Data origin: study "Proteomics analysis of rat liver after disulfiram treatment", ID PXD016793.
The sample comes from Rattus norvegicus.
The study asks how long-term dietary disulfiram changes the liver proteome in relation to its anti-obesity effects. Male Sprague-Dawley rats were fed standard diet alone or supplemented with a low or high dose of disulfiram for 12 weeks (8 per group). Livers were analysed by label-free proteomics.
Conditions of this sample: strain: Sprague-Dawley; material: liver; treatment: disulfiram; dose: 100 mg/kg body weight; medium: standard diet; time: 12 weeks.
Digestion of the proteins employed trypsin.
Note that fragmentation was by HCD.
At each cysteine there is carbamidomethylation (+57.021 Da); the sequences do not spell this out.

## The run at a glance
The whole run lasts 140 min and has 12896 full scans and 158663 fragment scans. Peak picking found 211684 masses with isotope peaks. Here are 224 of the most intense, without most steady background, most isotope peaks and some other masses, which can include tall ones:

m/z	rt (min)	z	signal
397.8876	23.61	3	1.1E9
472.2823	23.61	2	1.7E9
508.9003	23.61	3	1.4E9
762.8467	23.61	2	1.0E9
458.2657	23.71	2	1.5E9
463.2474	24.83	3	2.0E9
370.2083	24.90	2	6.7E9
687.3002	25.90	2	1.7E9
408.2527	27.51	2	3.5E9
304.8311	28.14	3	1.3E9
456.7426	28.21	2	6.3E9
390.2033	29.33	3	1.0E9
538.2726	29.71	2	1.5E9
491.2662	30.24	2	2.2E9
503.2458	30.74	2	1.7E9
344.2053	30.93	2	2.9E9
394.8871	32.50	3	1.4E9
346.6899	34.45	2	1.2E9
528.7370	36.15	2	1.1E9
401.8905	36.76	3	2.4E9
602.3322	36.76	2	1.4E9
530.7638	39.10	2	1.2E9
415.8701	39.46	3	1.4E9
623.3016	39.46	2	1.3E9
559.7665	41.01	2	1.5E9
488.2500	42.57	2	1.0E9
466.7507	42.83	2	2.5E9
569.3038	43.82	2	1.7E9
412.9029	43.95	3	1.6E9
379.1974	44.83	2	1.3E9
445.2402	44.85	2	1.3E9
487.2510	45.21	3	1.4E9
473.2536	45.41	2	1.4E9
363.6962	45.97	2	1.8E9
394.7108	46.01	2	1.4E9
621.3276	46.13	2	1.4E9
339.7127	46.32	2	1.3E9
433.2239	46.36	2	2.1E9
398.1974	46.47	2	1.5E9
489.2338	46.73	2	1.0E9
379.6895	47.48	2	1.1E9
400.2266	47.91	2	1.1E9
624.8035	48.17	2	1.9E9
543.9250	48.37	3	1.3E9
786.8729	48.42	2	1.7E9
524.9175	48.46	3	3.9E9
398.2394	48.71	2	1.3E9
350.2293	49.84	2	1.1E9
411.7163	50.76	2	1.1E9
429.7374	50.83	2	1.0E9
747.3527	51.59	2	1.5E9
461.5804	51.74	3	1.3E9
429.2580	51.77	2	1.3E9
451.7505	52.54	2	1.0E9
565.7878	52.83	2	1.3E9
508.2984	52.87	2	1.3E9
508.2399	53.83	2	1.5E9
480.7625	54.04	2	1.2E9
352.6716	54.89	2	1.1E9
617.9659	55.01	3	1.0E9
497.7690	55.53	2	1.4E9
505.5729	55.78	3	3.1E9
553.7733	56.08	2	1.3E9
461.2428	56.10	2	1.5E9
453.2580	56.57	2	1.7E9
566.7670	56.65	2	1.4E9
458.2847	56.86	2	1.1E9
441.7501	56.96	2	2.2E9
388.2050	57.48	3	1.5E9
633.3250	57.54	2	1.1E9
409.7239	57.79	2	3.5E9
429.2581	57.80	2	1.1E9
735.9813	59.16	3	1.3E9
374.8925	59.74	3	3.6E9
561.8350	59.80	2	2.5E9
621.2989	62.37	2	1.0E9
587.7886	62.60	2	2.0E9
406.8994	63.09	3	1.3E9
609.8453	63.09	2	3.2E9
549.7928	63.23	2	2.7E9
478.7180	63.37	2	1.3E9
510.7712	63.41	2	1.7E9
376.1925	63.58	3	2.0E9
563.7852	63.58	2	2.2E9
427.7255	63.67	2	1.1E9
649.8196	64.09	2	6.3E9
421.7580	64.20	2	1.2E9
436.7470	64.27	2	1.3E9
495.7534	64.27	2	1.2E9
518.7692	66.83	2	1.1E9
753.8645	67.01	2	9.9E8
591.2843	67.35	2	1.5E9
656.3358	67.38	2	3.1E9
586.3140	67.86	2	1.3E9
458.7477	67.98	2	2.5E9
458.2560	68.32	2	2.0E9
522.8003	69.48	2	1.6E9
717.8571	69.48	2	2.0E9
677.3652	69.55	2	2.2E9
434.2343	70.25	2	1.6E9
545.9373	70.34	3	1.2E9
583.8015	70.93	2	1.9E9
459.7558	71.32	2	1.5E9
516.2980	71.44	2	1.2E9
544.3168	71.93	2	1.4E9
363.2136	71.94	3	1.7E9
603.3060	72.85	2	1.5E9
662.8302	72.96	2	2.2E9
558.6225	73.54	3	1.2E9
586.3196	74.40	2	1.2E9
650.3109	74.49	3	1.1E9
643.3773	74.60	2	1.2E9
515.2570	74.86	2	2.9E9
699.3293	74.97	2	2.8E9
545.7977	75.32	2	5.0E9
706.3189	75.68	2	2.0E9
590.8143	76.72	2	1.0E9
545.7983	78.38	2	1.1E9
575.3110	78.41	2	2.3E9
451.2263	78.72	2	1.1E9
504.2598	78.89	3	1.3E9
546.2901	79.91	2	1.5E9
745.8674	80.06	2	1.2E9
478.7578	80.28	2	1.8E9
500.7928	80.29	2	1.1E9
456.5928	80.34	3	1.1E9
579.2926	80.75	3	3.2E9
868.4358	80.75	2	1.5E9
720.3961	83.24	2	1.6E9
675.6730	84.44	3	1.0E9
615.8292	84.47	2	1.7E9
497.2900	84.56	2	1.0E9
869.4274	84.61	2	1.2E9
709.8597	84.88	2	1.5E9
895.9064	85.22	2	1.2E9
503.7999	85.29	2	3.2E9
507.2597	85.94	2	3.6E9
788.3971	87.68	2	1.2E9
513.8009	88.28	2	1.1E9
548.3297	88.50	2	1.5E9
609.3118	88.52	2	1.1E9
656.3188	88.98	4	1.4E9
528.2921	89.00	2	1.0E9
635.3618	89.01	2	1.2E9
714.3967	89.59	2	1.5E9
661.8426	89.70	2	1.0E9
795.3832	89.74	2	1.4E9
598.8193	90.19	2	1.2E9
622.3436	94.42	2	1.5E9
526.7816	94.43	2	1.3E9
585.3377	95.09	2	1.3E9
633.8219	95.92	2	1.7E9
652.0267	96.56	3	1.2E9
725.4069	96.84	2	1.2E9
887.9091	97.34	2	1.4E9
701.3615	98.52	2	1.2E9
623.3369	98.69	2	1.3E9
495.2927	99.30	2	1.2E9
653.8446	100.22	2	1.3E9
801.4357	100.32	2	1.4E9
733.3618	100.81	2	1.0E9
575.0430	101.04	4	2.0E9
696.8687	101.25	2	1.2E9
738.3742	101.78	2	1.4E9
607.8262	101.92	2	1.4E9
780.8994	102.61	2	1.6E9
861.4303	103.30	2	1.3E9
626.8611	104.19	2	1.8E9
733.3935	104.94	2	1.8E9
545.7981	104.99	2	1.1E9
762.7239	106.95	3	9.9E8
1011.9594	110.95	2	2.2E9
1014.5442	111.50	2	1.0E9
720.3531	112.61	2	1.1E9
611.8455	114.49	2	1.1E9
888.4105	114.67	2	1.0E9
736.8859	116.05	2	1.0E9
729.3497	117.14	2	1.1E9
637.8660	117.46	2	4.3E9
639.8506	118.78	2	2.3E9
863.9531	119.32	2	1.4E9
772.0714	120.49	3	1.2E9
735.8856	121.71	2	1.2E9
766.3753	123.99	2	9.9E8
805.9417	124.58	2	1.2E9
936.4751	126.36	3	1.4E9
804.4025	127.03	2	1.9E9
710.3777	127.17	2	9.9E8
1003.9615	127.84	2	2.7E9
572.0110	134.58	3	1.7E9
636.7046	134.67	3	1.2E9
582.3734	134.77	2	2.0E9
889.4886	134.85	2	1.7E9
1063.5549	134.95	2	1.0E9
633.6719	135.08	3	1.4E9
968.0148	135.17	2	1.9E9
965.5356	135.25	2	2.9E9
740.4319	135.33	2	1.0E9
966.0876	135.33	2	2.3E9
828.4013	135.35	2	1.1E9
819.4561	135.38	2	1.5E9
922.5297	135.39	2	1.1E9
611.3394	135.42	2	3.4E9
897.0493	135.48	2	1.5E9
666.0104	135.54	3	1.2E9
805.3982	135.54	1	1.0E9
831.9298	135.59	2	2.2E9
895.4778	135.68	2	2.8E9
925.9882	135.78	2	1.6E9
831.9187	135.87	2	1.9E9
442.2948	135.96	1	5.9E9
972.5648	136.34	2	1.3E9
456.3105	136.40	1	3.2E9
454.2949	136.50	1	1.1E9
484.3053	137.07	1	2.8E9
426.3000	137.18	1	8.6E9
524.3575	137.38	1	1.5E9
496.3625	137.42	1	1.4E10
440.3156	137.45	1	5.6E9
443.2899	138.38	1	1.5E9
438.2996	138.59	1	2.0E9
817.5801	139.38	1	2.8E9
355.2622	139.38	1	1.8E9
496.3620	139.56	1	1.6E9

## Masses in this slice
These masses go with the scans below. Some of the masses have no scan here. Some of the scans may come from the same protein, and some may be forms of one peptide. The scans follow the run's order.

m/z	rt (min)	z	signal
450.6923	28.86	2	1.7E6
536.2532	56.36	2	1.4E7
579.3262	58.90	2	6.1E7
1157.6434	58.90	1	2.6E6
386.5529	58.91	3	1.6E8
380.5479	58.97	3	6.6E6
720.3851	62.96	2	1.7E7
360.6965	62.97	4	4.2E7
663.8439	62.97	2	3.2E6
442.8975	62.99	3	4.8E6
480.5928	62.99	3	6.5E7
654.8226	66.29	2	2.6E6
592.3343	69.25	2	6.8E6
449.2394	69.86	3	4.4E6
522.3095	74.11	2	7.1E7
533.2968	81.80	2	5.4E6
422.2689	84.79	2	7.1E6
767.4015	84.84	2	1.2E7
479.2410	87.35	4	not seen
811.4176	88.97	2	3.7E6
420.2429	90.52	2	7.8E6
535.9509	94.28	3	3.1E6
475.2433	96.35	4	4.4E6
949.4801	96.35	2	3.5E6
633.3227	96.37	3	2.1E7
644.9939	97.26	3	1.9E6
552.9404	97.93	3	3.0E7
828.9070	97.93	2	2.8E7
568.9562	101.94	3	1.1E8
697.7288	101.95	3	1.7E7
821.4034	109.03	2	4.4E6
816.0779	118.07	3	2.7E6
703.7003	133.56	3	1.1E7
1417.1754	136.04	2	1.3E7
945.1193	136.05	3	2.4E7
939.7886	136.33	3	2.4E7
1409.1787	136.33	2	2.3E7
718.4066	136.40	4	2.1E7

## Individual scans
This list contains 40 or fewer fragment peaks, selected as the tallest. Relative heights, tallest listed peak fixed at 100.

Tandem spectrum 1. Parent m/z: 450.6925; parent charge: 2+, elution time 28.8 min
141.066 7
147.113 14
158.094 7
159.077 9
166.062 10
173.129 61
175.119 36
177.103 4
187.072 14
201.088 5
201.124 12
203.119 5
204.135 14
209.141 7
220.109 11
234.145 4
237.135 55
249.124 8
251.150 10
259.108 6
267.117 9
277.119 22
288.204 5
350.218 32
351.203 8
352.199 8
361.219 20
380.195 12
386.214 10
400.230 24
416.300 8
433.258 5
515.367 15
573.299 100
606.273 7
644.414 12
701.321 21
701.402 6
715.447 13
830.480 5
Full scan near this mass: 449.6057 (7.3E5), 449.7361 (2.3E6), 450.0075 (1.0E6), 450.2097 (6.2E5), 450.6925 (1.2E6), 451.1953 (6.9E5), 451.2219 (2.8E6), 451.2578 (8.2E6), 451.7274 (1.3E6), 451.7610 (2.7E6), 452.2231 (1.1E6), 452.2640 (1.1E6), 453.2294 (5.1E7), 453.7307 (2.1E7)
First choice: M(+15.99)FSAEN(+0.98)GK 50%
Fragment matches: 147.113 y1, 204.135 y2, 267.117 a2, 606.273 y6

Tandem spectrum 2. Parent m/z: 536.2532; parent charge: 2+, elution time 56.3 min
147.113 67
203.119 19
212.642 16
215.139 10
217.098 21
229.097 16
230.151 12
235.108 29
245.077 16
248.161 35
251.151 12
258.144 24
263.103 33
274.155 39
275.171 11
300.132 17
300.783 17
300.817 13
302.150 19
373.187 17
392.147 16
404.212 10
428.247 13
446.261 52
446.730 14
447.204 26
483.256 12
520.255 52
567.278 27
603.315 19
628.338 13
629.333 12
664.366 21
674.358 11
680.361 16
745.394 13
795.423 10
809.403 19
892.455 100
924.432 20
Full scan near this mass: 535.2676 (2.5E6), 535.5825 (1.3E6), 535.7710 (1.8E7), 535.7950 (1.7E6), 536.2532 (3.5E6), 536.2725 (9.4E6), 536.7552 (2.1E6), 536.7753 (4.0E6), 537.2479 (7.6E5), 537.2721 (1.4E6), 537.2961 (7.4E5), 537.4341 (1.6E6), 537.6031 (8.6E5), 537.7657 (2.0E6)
First choice: FDEIYEQK 99%
Fragment matches: 147.113 y1, 235.108 a2, 258.144 y2-NH3, 263.103 b2, 275.171 y2, 392.147 b3, 404.212 y3, 567.278 y4, 680.361 y5, 809.403 y6, 924.432 y7

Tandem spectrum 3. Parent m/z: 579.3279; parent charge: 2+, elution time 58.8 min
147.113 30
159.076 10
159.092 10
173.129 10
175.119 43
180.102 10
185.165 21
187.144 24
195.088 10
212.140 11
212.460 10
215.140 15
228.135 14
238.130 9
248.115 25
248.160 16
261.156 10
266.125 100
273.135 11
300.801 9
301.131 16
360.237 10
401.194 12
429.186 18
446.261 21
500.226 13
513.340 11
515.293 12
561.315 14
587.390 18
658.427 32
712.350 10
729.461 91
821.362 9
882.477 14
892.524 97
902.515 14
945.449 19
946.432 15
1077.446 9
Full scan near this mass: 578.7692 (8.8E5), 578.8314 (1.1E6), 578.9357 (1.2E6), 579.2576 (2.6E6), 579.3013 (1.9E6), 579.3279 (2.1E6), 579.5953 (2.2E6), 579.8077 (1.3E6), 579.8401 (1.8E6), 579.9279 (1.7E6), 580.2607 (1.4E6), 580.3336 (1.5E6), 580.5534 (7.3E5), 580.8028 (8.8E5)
First choice: AGHYAASVIIR 99%
Fragment matches: 159.076 int AS, 175.119 y1, 195.088 int GH, 238.130 a3, 248.115 b3-H2O, 266.125 b3, 273.135 int HY-CO, 301.131 int HY, 401.194 a4, 429.186 b4, 500.226 b5, 515.293 y9^2, 587.390 y5, 658.427 y6, 729.461 y7, 892.524 y8

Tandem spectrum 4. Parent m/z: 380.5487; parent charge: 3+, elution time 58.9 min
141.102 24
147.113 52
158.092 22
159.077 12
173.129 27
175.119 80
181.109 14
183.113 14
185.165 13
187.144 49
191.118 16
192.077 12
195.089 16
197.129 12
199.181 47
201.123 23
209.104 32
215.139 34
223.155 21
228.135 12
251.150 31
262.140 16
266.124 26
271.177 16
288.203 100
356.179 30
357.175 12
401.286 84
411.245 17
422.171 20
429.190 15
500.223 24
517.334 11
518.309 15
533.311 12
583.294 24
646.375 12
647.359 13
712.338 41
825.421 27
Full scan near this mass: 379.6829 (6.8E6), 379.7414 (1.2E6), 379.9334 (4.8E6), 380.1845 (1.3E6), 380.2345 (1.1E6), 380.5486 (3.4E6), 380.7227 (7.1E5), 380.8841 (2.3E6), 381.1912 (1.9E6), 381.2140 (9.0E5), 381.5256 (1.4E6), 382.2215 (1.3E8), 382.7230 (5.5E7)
Against scan 3, this peptide measures about 18.02 Da lighter. Shared peaks include scan 3's b3, b4, b5 and y1.
First choice: AGHYAAS(-18.01)VIIR 85%
Fragment matches: 158.092 y1-NH3, 175.119 y1, 266.124 b3, 271.177 y2-NH3, 288.203 y2, 401.286 y3, 429.190 b4, 500.223 b5

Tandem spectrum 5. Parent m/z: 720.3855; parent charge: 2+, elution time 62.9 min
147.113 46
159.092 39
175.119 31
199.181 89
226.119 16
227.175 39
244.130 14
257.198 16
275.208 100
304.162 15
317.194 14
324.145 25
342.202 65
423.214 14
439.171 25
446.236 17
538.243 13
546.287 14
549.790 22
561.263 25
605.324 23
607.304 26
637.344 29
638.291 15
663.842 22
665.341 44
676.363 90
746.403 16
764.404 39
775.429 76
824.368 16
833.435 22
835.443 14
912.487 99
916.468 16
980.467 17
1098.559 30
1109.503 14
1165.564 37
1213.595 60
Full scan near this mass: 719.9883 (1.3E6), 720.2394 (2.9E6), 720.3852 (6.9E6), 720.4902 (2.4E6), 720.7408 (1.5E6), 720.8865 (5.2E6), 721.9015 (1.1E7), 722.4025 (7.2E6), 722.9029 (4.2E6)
First choice: ILDWHVANTDKK 99%
Fragment matches: 147.113 y1, 159.092 Imm-W, 199.181 a2, 227.175 b2, 244.130 int DK, 257.198 y2-H2O, 275.208 y2, 324.145 int WH, 342.202 b3, 423.214 int WHV, 439.171 int DWH, 538.243 int DWHV, 549.790 y9^2, 605.324 y5, 607.304 y10^2, 637.344 a5, 663.842 y11^2, 665.341 b5, 676.363 y6, 746.403 b6-H2O, 764.404 b6, 775.429 y7, 835.443 b7, 912.487 y8, 1098.559 y9, 1165.564 b10, 1213.595 y10

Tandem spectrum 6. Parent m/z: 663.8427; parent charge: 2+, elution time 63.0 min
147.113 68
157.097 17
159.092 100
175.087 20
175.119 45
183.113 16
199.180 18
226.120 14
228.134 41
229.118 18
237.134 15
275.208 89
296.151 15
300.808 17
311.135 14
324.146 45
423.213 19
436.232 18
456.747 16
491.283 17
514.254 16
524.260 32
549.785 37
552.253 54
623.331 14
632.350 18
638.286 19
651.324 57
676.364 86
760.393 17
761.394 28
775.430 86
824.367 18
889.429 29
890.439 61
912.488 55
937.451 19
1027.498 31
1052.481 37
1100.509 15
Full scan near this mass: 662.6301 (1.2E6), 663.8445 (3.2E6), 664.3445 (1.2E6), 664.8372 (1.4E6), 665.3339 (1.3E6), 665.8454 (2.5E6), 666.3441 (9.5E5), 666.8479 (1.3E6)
Against scan 5, the neutral mass is about 113.09 Da lighter. The two peak together, so the shorter may have broken off the longer in the ion source. Recurring here: scan 5's y1, y2, y6, y7, y8 and y9^2. Moved by the same mass: scan 5's b3 to 229.118 (b2 here), b5 to 552.253 (b4 here), b6 to 651.324 (b5 here), b10 to 1052.481 (b9 here).
First choice: LDWHVANTDKK 99%
Fragment matches: 147.113 y1, 159.092 Imm-W, 229.118 b2, 237.134 int HV, 275.208 y2, 296.151 int WH-CO, 324.146 int WH, 423.213 int WHV, 456.747 y8^2, 491.283 y4, 524.260 a4, 549.785 y9^2, 552.253 b4, 623.331 a5, 651.324 b5, 676.364 y6, 775.430 y7, 912.488 y8, 937.451 b8, 1052.481 b9

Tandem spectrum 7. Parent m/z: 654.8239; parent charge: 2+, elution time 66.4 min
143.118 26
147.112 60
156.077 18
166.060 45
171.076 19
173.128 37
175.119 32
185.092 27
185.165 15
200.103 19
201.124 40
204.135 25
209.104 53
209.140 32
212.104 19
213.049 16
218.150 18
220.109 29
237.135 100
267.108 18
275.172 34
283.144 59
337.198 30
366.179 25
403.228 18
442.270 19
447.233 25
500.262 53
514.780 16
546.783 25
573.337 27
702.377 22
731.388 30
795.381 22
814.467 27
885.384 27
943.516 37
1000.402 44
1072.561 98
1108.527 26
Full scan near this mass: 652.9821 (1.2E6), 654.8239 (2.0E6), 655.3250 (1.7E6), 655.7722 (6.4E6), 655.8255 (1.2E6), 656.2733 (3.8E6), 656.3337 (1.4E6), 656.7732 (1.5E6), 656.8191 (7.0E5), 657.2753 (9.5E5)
First choice: LSSTW(+31.99)EGIQAGK 85%
Fragment matches: 147.112 y1, 173.128 a2, 201.124 b2, 204.135 y2, 275.172 y3, 403.228 y4, 573.337 y6, 702.377 y7, 1108.527 y10

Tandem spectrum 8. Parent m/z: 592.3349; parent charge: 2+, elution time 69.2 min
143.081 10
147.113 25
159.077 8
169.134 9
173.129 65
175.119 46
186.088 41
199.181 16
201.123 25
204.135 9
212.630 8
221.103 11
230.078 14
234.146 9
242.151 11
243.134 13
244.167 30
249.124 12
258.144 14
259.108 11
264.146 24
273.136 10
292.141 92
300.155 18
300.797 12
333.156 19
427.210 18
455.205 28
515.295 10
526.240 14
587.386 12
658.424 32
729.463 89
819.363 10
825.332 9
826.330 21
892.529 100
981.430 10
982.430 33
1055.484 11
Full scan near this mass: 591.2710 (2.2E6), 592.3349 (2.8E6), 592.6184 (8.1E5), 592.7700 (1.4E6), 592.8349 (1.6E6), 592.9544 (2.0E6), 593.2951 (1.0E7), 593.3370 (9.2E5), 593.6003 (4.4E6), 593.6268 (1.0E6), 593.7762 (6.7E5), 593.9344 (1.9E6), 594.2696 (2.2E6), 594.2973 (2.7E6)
Relative to scan 3, this peptide measures about 26.01 Da heavier. The peaks in common include that scan's y1, y5, y6, y7, y8 and y9^2. Moved by the same mass: scan 3's b3 to 292.141, b4 to 455.205, b5 to 526.240.
First choice: (+26.02)-AGHYAASVIIR 85%
Fragment matches: 143.081 int AA, 159.077 int AS, 175.119 y1, 258.144 int ASV, 264.146 a3, 292.141 b3, 427.210 a4, 455.205 b4, 515.295 y9^2, 526.240 b5, 587.386 y5, 658.424 y6, 729.463 y7, 892.529 y8

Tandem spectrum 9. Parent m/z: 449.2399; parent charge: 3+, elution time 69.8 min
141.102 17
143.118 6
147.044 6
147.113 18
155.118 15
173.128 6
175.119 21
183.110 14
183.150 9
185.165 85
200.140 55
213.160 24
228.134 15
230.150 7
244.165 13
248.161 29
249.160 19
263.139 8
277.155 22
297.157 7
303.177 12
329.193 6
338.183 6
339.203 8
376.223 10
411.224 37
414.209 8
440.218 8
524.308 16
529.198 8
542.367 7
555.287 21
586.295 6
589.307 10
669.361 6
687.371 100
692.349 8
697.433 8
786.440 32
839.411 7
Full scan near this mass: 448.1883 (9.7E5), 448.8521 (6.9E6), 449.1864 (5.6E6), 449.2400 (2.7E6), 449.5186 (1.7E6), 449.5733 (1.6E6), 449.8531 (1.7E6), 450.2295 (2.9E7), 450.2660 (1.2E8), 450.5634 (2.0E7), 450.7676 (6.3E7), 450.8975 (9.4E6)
First choice: APPLQFHPEGPR 90%
Fragment matches: 141.102 a2, 175.119 y1, 329.193 y3, 440.218 y4-H2O, 555.287 y5, 586.295 b11^2, 589.307 y10^2, 692.349 y6, 839.411 y7

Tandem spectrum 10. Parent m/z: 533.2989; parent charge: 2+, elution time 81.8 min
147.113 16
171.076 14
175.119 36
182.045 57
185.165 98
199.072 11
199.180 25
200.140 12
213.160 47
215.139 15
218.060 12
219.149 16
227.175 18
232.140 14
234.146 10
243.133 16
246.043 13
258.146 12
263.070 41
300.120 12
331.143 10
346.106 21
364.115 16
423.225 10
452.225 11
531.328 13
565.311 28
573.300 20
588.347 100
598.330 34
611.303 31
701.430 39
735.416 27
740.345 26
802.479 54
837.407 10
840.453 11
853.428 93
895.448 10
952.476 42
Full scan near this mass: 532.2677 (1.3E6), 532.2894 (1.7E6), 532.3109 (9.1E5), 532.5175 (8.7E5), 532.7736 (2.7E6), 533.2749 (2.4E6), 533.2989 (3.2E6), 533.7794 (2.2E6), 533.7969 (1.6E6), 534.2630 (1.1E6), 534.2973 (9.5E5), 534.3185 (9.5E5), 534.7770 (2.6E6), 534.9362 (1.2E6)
First choice: IVLETSFEK 90%
Fragment matches: 147.113 y1, 185.165 a2, 213.160 b2, 258.146 y2-H2O, 423.225 y3, 611.303 y5, 740.345 y6, 853.428 y7

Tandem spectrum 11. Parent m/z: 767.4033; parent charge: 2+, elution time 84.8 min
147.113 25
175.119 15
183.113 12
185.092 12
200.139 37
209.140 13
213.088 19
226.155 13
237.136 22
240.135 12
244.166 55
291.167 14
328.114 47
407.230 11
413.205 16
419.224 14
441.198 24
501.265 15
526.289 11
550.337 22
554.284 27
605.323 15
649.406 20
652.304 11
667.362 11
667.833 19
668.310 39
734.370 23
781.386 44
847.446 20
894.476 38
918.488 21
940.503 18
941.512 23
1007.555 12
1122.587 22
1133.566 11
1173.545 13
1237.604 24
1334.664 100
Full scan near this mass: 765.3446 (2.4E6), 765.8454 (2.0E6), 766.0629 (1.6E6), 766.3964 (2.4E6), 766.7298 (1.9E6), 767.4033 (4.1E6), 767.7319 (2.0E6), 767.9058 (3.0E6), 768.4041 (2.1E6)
First choice: AKPDDLLICTYPK 99%
Fragment matches: 147.113 y1, 183.113 b2-NH3, 185.092 int PD-CO, 200.139 b2, 213.088 int PD, 226.155 y2-H2O, 244.166 y2, 328.114 int PDD, 407.230 y3, 441.198 int PDDL, 554.284 int PDDLL, 667.362 int PDDLLI, 667.833 y11^2, 668.310 y5, 781.386 y6, 894.476 y7, 1007.555 y8, 1122.587 y9, 1237.604 y10, 1334.664 y11

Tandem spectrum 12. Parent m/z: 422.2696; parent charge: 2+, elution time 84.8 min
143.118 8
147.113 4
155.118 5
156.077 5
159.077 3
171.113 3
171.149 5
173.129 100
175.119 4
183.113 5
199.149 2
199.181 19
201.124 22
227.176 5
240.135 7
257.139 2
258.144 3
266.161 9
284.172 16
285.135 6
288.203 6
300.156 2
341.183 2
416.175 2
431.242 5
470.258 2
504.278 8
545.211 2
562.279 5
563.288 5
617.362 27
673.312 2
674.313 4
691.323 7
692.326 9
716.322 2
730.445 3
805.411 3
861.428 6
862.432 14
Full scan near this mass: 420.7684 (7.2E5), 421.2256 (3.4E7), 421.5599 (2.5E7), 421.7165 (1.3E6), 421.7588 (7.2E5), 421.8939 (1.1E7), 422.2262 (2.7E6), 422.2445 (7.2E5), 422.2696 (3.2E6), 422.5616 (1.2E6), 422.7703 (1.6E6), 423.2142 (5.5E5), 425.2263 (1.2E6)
First choice: LIISELR 80%; else LLLSELR 5%
Fragment matches (first sequence): 175.119 y1, 199.181 a2, 227.176 b2, 288.203 y2, 504.278 y4, 617.362 y5, 730.445 y6
Probably co-isolated: TVVTGIEMFHK [z=3] - 147.113 y1, 201.124 b2, 284.172 y2, 431.242 y3, 562.279 y4, 691.323 y5, 861.428 y7

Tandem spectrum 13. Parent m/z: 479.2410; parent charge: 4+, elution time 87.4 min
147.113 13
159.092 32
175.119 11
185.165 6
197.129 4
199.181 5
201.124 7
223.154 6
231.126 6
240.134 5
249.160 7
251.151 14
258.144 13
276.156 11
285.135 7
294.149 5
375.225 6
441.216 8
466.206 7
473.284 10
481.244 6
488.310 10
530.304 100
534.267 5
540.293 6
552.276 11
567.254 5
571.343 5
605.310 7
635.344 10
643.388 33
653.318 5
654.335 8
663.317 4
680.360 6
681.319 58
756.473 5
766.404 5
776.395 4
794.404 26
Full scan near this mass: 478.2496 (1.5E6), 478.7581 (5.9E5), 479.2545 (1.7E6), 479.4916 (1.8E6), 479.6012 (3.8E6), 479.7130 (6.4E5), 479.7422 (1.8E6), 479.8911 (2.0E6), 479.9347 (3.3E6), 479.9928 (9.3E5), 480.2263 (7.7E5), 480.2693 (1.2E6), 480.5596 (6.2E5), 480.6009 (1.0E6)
First choice: EKHLDLENNWM(+15.99)LVEK 90%
Fragment matches: 147.113 y1, 159.092 Imm-W, 240.134 b2-H2O, 258.144 b2, 276.156 y2, 375.225 y3, 481.244 b8-H2O^2, 488.310 y4, 571.343 y5-CH4SO, 605.310 b5-H2O, 635.344 y5
Probably co-isolated: HLETAEILGANIR [z=3] - 175.119 y1, 251.151 b2, 473.284 y4, 530.304 y5, 552.276 b5, 643.388 y6, 681.319 b6, 756.473 y7, 794.404 b7

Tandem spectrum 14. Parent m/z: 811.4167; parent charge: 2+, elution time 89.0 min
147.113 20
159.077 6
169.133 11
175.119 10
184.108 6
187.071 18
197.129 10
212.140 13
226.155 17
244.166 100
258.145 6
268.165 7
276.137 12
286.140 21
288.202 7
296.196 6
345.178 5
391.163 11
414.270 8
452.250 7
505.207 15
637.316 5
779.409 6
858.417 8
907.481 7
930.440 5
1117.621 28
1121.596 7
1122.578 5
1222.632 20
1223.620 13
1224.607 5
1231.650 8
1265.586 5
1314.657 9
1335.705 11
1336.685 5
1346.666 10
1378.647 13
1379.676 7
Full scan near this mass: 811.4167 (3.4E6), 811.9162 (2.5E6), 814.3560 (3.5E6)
First choice: M(+15.99)KDNPLTNFSTIPK 99%
Fragment matches: 147.113 y1, 212.140 b2-CH4SO, 226.155 y2-H2O, 244.166 y2, 276.137 b2, 391.163 b3, 505.207 b4, 907.481 y8, 930.440 b8, 1117.621 y10, 1231.650 y11, 1265.586 b11, 1314.657 b12-CH4SO, 1378.647 b12

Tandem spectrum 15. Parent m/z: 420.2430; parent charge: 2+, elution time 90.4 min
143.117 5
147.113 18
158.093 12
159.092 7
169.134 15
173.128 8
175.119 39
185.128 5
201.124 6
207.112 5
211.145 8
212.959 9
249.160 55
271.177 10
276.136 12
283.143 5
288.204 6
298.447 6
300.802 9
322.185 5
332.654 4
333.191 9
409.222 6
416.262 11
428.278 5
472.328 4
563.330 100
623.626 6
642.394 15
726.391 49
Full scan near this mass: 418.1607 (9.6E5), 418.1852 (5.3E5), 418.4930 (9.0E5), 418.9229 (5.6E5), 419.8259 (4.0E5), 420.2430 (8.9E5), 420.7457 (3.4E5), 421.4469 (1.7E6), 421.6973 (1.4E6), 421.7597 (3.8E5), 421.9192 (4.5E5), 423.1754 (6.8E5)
First choice: unidentified

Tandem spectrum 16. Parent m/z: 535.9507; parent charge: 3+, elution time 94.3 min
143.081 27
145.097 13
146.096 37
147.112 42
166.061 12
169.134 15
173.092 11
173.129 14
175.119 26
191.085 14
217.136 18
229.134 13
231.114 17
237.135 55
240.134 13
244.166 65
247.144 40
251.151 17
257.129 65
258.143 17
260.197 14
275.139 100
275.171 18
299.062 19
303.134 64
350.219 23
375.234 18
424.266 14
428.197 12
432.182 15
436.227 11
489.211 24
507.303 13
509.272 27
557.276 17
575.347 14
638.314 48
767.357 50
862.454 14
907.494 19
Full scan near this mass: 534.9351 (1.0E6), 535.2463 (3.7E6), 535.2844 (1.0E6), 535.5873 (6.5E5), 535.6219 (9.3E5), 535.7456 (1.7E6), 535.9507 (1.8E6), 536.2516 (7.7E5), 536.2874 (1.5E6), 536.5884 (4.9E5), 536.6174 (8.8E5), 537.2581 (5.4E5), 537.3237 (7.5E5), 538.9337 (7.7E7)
Compared with scan 14, the neutral mass is about 15.99 Da lighter. Shared peaks include scan 14's y1, y2 and y8. Moved by the same mass: that scan's b4 to 489.211.
First choice: MKDNPLTNFSTIPK 90%
Fragment matches: 147.112 y1, 244.166 y2, 489.211 b4, 907.494 y8

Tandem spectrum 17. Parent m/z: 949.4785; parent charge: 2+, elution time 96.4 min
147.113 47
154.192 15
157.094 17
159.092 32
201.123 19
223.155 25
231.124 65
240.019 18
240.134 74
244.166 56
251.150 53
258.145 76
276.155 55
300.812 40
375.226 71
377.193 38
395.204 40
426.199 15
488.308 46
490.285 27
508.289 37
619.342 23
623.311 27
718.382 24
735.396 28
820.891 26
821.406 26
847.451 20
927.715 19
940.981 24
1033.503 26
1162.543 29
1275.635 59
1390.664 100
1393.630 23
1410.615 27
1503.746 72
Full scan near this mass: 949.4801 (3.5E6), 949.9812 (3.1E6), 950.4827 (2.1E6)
Against scan 13, this peptide measures about 15.99 Da lighter. Shared peaks include scan 13's b2, y1, y2, y3 and y4. Moved by the same mass: scan 13's y5 to 619.342.
First choice: EKHLDLENNWMLVEK 99%
Fragment matches: 147.113 y1, 159.092 Imm-W, 223.155 int HL-CO, 240.134 b2-H2O, 251.150 int HL, 258.145 b2, 276.155 y2, 375.226 y3, 377.193 b3-H2O, 395.204 b3, 488.308 y4, 490.285 b4-H2O, 508.289 b4, 619.342 y5, 623.311 b5, 718.382 b6-H2O, 1033.503 y8, 1162.543 y9, 1275.635 y10, 1390.664 y11, 1393.630 b11-NH3, 1503.746 y12

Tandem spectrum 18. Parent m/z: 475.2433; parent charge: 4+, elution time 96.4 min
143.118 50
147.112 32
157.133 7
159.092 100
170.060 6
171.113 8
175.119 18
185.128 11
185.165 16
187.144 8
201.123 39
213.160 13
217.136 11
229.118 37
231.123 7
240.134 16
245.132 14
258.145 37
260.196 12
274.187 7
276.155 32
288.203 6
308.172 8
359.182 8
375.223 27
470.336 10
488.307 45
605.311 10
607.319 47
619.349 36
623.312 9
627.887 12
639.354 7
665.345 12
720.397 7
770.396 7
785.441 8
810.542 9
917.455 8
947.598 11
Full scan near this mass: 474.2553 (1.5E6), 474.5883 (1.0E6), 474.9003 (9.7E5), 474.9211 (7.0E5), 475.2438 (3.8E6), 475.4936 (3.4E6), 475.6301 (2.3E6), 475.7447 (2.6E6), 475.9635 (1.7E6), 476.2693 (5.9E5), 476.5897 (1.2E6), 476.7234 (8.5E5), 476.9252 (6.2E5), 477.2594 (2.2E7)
The same neutral mass as scan 17, in a different charge state and at about the same time. The peaks in common include that scan's b2, b5, y1, y2, y3, y4 and y5.
First choice: EKHLDLENNWMLVEK 99%
Fragment matches: 147.112 y1, 159.092 Imm-W, 185.165 int LV-CO, 201.123 int LD-CO, 213.160 int LV, 217.136 int ML-CO, 229.118 int LD, 240.134 b2-H2O, 245.132 int ML, 258.145 b2, 276.155 y2, 375.223 y3, 488.307 y4, 619.349 y5, 623.312 b5

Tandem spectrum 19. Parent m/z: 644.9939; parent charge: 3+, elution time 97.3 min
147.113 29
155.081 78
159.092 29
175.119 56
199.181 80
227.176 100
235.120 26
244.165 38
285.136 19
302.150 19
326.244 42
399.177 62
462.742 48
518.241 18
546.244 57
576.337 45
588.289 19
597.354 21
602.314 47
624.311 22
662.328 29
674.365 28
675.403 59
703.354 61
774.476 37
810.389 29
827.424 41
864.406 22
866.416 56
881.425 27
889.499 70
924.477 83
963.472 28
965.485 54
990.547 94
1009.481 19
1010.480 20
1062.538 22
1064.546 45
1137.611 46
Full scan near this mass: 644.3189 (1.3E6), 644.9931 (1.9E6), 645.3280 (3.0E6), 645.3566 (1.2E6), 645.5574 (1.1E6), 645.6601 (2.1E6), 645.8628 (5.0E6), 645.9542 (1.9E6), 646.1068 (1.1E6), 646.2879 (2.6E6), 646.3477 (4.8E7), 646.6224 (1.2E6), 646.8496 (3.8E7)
First choice: HPFIEWAQPPQPSGVDK 99%
Fragment matches: 147.113 y1, 159.092 Imm-W, 235.120 b2, 462.742 y9^2, 602.314 y6, 624.311 b5, 810.389 b6, 827.424 y8, 881.425 b7, 924.477 y9, 1009.481 b8, 1010.480 b8+i

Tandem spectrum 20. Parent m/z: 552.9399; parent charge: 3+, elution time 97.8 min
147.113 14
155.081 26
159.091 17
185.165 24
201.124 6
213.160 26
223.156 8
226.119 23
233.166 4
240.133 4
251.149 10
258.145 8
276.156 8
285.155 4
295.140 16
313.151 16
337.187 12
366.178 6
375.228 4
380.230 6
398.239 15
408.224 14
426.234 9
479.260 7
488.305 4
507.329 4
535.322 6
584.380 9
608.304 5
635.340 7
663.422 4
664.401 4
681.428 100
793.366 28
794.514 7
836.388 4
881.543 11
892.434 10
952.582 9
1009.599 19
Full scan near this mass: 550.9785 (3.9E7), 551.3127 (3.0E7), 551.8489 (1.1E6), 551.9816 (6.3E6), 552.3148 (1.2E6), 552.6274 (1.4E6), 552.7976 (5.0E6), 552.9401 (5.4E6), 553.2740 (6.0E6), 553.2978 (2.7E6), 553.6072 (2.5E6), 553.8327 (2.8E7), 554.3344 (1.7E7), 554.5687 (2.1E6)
Compared with scan 13, the neutral mass is about 257.14 Da lighter. Recurring here: that scan's y1, y2, y3, y4 and y5.
First choice: HLDLENNWM(+15.99)LVEK 99%
Fragment matches: 147.113 y1, 159.091 Imm-W, 223.156 a2, 240.133 b4^2, 251.149 b2, 258.145 y2-H2O, 276.156 y2, 366.178 b3, 375.228 y3, 479.260 b4, 488.305 y4, 608.304 b5, 635.340 y5, 836.388 b7

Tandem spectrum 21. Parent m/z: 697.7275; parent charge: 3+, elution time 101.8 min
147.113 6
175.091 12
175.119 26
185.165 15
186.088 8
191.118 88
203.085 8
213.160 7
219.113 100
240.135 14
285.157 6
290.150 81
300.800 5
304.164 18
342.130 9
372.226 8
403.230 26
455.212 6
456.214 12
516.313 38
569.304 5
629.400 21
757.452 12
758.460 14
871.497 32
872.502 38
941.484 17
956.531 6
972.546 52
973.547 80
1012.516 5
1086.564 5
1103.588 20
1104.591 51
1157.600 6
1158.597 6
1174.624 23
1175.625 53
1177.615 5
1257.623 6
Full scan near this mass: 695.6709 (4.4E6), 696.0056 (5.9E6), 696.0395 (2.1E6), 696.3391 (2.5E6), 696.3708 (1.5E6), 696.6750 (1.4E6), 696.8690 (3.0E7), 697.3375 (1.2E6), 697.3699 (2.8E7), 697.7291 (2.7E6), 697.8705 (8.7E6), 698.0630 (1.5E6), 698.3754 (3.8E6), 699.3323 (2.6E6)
First choice: unassigned
Seems to contain ions of: AFAMTNQILVER [z=2] - 175.119 y1, 219.113 b2, 290.150 b3, 304.164 y2, 403.230 y3, 516.313 y4, 629.400 y5, 757.452 y6, 871.497 y7, 972.546 y8, 1103.588 y9, 1174.624 y10

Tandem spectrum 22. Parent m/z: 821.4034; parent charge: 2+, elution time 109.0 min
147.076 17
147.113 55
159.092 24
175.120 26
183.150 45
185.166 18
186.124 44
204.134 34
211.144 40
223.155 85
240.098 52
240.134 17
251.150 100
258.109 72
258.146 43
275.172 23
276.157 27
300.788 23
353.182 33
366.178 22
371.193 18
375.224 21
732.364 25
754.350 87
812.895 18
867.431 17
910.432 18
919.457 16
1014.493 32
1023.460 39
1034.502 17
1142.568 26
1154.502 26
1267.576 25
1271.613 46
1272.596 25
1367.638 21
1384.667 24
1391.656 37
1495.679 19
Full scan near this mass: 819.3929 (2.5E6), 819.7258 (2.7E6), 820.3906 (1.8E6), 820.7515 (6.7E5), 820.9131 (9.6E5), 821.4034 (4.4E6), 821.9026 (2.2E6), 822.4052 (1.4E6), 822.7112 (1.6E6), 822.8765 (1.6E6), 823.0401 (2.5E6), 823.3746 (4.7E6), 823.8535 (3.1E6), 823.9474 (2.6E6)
Against scan 20, this peptide measures about 15.01 Da lighter. Shared peaks include scan 20's b2, b3, y1, y2 and y3.
First choice: HLDLEN(+0.98)NWMLVEK 90%; else HLDLENN(+0.98)WMLVEK 10%
Fragment matches (first sequence): 147.113 y1, 159.092 Imm-W, 223.155 a2, 251.150 b2, 258.146 y2-H2O, 276.157 y2, 366.178 b3, 375.224 y3, 812.895 precursor-NH3^2, 919.457 y7, 1023.460 b8, 1034.502 y8, 1154.502 b9, 1267.576 b10, 1391.656 y11, 1495.679 b12

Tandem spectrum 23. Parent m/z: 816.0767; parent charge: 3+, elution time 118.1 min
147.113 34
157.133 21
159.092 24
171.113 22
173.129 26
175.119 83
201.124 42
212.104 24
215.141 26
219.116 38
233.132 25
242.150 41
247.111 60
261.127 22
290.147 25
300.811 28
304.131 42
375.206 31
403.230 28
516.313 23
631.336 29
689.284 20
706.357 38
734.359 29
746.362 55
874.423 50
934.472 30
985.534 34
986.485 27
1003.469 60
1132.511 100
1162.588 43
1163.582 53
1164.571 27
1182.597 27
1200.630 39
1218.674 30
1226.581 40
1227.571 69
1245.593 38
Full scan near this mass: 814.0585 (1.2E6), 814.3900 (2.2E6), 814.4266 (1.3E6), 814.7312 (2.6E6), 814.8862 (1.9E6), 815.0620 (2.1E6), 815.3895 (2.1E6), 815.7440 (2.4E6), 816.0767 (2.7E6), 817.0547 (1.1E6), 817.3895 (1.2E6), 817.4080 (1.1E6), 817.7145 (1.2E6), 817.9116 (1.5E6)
First choice: LKDIALGMQTEIEEQDDILDR at M+1 99%
Fragment matches: 171.113 int LG, 175.119 y1, 242.150 int ALG, 290.147 y2, 403.230 y3, 516.313 y4, 631.336 y5, 746.362 y6, 874.423 y7, 1003.469 y8, 1132.511 y9, 1200.630 b11, 1245.593 y10

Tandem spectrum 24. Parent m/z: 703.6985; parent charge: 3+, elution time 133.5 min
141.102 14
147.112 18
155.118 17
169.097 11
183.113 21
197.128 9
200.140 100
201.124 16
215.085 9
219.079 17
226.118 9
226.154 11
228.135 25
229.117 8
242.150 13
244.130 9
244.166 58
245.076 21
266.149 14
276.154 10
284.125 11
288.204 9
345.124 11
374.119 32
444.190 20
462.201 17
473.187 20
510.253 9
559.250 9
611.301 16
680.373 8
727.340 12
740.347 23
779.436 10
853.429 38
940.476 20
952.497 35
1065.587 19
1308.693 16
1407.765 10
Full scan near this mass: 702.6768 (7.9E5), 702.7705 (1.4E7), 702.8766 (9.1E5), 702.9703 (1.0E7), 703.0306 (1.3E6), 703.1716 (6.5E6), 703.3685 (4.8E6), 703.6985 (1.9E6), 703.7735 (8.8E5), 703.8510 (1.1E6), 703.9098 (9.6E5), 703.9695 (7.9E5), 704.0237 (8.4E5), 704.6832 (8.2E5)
Relative to scan 10, the neutral mass is about 1043.49 Da heavier. Shared peaks include that scan's y1, y5, y6 and y7.
First choice: NLDEETVDKIVLETSFEK 90%
Fragment matches: 147.112 y1, 183.113 int TV-H2O, 200.140 a2, 201.124 int TV, 228.135 b2, 229.117 int LD, 244.130 int DK, 245.076 int DE, 276.154 y2, 374.119 int DEE, 510.253 y4, 611.301 y5, 740.347 y6, 853.429 y7, 952.497 y8, 1065.587 y9, 1308.693 y11, 1407.765 y12

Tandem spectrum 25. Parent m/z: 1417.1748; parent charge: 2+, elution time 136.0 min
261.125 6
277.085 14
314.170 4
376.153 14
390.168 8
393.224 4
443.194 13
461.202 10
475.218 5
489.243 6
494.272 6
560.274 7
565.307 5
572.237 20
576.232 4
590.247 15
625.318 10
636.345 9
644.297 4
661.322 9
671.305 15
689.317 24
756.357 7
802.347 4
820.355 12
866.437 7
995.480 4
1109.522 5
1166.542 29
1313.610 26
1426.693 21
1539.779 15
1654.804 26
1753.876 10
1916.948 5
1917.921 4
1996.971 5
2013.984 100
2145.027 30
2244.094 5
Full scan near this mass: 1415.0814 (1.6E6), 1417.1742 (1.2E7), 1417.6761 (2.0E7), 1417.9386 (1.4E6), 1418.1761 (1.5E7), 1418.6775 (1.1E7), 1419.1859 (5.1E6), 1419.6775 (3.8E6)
First choice: EALM(+15.99)EVMPYVDILFGNETEAATFAR 99%
Fragment matches: 261.125 int LM(+15.99), 277.085 int M(+15.99)E, 314.170 b3, 376.153 int M(+15.99)EV, 390.168 int LM(+15.99)E, 393.224 y3, 443.194 b4-H2O, 461.202 b4, 475.218 int PYVD, 494.272 y4, 565.307 y5, 572.237 b5-H2O, 590.247 b5, 625.318 b6-CH4SO, 636.345 y6, 661.322 a6, 671.305 b6-H2O, 689.317 b6, 756.357 b7-CH4SO, 802.347 b7-H2O, 820.355 b7, 866.437 y8, 995.480 y9, 1109.522 y10, 1166.542 y11, 1313.610 y12, 1426.693 y13, 1539.779 y14, 1654.804 y15, 1753.876 y16, 1916.948 y17, 1996.971 y18-NH3, 2013.984 y18, 2145.027 y19, 2244.094 y20

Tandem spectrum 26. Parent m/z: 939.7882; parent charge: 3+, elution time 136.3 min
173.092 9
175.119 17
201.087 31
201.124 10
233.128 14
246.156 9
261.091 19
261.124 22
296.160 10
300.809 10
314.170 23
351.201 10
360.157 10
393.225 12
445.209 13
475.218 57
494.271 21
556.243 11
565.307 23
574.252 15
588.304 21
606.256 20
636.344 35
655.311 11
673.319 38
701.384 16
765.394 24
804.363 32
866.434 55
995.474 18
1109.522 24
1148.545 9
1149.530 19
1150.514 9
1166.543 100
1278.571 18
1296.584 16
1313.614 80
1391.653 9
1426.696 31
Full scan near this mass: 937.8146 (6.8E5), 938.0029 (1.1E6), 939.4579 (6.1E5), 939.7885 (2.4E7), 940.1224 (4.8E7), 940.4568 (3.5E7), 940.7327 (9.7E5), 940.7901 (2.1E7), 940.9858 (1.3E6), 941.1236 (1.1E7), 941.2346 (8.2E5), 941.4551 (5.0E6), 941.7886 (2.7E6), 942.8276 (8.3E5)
Relative to scan 25, this peptide measures about 15.99 Da lighter. The peaks in common include that scan's y5, y6, y8, y9, y10, y11, y12 and y13. Moved by the same mass: that scan's b4 to 445.209, b5 to 574.252, b6 to 673.319, b7 to 804.363.
First choice: EALMEVMPYVDILFGNETEAATFAR 99%
Fragment matches: 173.092 a2, 175.119 y1, 201.087 b2, 233.128 int PY-CO, 246.156 y2, 261.091 int ME, 261.124 int PY, 296.160 b3-H2O, 314.170 b3, 360.157 int MEV, 393.225 y3, 445.209 b4, 475.218 int PYVD, 494.271 y4, 556.243 b5-H2O, 565.307 y5, 574.252 b5, 588.304 int PYVDI, 636.344 y6, 655.311 b6-H2O, 673.319 b6, 701.384 int PYVDIL, 765.394 y7, 804.363 b7, 866.434 y8, 995.474 y9, 1109.522 y10, 1148.545 y11-H2O, 1149.530 y11-NH3, 1166.543 y11, 1278.571 b11, 1296.584 y12-NH3, 1313.614 y12, 1391.653 b12, 1426.696 y13

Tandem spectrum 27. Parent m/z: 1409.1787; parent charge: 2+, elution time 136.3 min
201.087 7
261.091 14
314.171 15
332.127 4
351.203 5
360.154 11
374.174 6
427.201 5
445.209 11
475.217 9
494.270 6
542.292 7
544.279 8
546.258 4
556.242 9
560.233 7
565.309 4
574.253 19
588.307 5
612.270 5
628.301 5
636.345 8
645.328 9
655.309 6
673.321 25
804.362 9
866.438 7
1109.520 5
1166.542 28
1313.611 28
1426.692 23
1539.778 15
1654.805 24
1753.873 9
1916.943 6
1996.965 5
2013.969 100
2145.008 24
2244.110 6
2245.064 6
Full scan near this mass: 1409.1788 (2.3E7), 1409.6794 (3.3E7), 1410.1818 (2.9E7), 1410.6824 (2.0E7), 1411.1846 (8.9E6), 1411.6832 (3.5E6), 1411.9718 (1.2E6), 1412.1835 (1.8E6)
The same neutral mass as scan 26, at another charge and at about the same time. The peaks in common include scan 26's y4, y5, y6, y8, y10, y11, y12 and y13.
First choice: EALMEVMPYVDILFGNETEAATFAR 99%
Fragment matches: 201.087 b2, 261.091 int ME, 314.171 b3, 374.174 int LME, 427.201 b4-H2O, 445.209 b4, 475.217 int PYVD, 494.270 y4, 546.258 a5, 556.242 b5-H2O, 565.309 y5, 574.253 b5, 636.345 y6, 645.328 a6, 655.309 b6-H2O, 673.321 b6, 804.362 b7, 866.438 y8, 1109.520 y10, 1166.542 y11, 1313.611 y12, 1426.692 y13, 1539.778 y14, 1654.805 y15, 1753.873 y16, 1916.943 y17, 1996.965 y18-NH3, 2244.110 y20

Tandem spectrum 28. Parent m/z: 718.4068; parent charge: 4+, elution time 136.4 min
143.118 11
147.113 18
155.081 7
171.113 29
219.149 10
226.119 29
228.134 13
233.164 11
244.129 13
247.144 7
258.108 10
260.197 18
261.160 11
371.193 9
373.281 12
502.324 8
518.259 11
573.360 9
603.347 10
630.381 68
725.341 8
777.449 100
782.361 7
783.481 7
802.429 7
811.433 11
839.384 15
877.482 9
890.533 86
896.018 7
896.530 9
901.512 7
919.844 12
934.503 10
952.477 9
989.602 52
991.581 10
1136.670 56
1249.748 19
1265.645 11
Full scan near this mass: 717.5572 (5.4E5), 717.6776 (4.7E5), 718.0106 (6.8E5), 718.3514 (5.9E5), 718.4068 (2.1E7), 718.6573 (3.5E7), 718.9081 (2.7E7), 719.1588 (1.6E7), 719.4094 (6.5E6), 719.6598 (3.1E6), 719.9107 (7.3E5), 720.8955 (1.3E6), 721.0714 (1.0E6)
First choice: LGGPQEEQIKNAIDKLFVLFGAEILK 99%
Fragment matches: 143.118 a2, 147.113 y1, 155.081 int GP, 171.113 b2, 219.149 int FV-CO, 226.119 int PQ, 228.134 b3, 233.164 int LF-CO, 244.129 int DK, 247.144 int FV, 258.108 int QE, 260.197 y2, 261.160 int LF, 371.193 int EQI, 373.281 y3, 502.324 y4, 573.360 y5, 630.381 y6, 725.341 int PQEEQI, 777.449 y7, 802.429 b15-H2O^2, 811.433 b15^2, 839.384 b8, 890.533 y8, 896.018 y16^2, 919.844 y25^3, 952.477 b9, 989.602 y9, 1136.670 y10, 1249.748 y11, 1265.645 b12

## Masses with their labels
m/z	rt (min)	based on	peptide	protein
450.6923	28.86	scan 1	M(+15.99)FSAEN(+0.98)GK (only a guess)	Taldo1, if the peptide is right
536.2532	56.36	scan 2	FDEIYEQK	Sult1c2a
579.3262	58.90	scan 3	AGHYAASVIIR	Adk
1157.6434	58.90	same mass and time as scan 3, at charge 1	AGHYAASVIIR	Adk
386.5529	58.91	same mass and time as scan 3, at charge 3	AGHYAASVIIR	Adk
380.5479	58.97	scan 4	AGHYAAS(-18.01)VIIR	Adk
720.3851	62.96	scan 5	ILDWHVANTDKK	Taldo1
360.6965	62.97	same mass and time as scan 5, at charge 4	ILDWHVANTDKK	Taldo1
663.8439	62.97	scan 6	LDWHVANTDKK	Taldo1
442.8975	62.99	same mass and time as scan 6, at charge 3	LDWHVANTDKK	Taldo1
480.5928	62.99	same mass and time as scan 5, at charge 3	ILDWHVANTDKK	Taldo1
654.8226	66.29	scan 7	LSSTW(+31.99)EGIQAGK	Taldo1
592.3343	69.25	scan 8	(+26.02)-AGHYAASVIIR	Adk
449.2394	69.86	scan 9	APPLQFHPEGPR	Amine oxidase (Q7TP38)
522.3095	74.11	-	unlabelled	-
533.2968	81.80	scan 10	IVLETSFEK	Sult1c2a (or a close relative)
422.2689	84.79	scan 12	LIISELR (I or L uncertain)	Amine oxidase (Q7TP38)
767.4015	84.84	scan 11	AKPDDLLICTYPK	Sult1c2a (or a close relative)
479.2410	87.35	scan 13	EKHLDLENNWM(+15.99)LVEK	Adk
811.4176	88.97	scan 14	M(+15.99)KDNPLTNFSTIPK	Sult1c2a
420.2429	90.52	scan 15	unlabelled	-
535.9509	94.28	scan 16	MKDNPLTNFSTIPK	Sult1c2a
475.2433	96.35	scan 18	EKHLDLENNWMLVEK	Adk
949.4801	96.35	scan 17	EKHLDLENNWMLVEK	Adk
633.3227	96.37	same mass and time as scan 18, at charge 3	EKHLDLENNWMLVEK	Adk
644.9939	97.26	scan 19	HPFIEWAQPPQPSGVDK	a variant or close relative of Sult1c2a
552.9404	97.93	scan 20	HLDLENNWM(+15.99)LVEK	Adk
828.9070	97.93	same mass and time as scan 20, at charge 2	HLDLENNWM(+15.99)LVEK	Adk
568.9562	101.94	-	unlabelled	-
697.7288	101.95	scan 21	unlabelled	-
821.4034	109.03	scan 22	HLDLEN(+0.98)NWMLVEK (site uncertain)	Adk
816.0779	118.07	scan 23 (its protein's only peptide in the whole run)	LKDIALGMQTEIEEQDDILDR at M+1	Snap29 (rests on one peptide)
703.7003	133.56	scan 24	NLDEETVDKIVLETSFEK	a variant or close relative of Sult1c2a
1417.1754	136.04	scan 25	EALM(+15.99)EVMPYVDILFGNETEAATFAR	Adk
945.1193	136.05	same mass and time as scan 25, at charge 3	EALM(+15.99)EVMPYVDILFGNETEAATFAR	Adk
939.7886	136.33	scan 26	EALMEVMPYVDILFGNETEAATFAR	Adk
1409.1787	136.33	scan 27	EALMEVMPYVDILFGNETEAATFAR	Adk
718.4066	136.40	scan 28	LGGPQEEQIKNAIDKLFVLFGAEILK	Taldo1

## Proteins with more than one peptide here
- Scans 2, 10, 11, 14, 16, 19 and 24: 6 peptides of Sulfotransferase 1C2A (Sult1c2a, Q9WUW9) or of its close relatives.
- Scans 3, 4, 8, 13, 17, 18, 20, 22, 25, 26 and 27: 4 peptides of Adenosine kinase (Adk, Q64640). These scans cover residues 163-177, 224-248 and 338-348 of its 361 residues.
- Scans 5, 6, 7 and 28: 4 peptides of Transaldolase (Taldo1, Q9EQS0). These scans cover residues 72-97, 143-154 and 193-204 of its 337 residues. Scan 1 may belong here too.
- Scans 9 and 12: 2 peptides of Amine oxidase (Q7TP38). These scans cover residues 221-227 and 678-689 of its 1640 residues.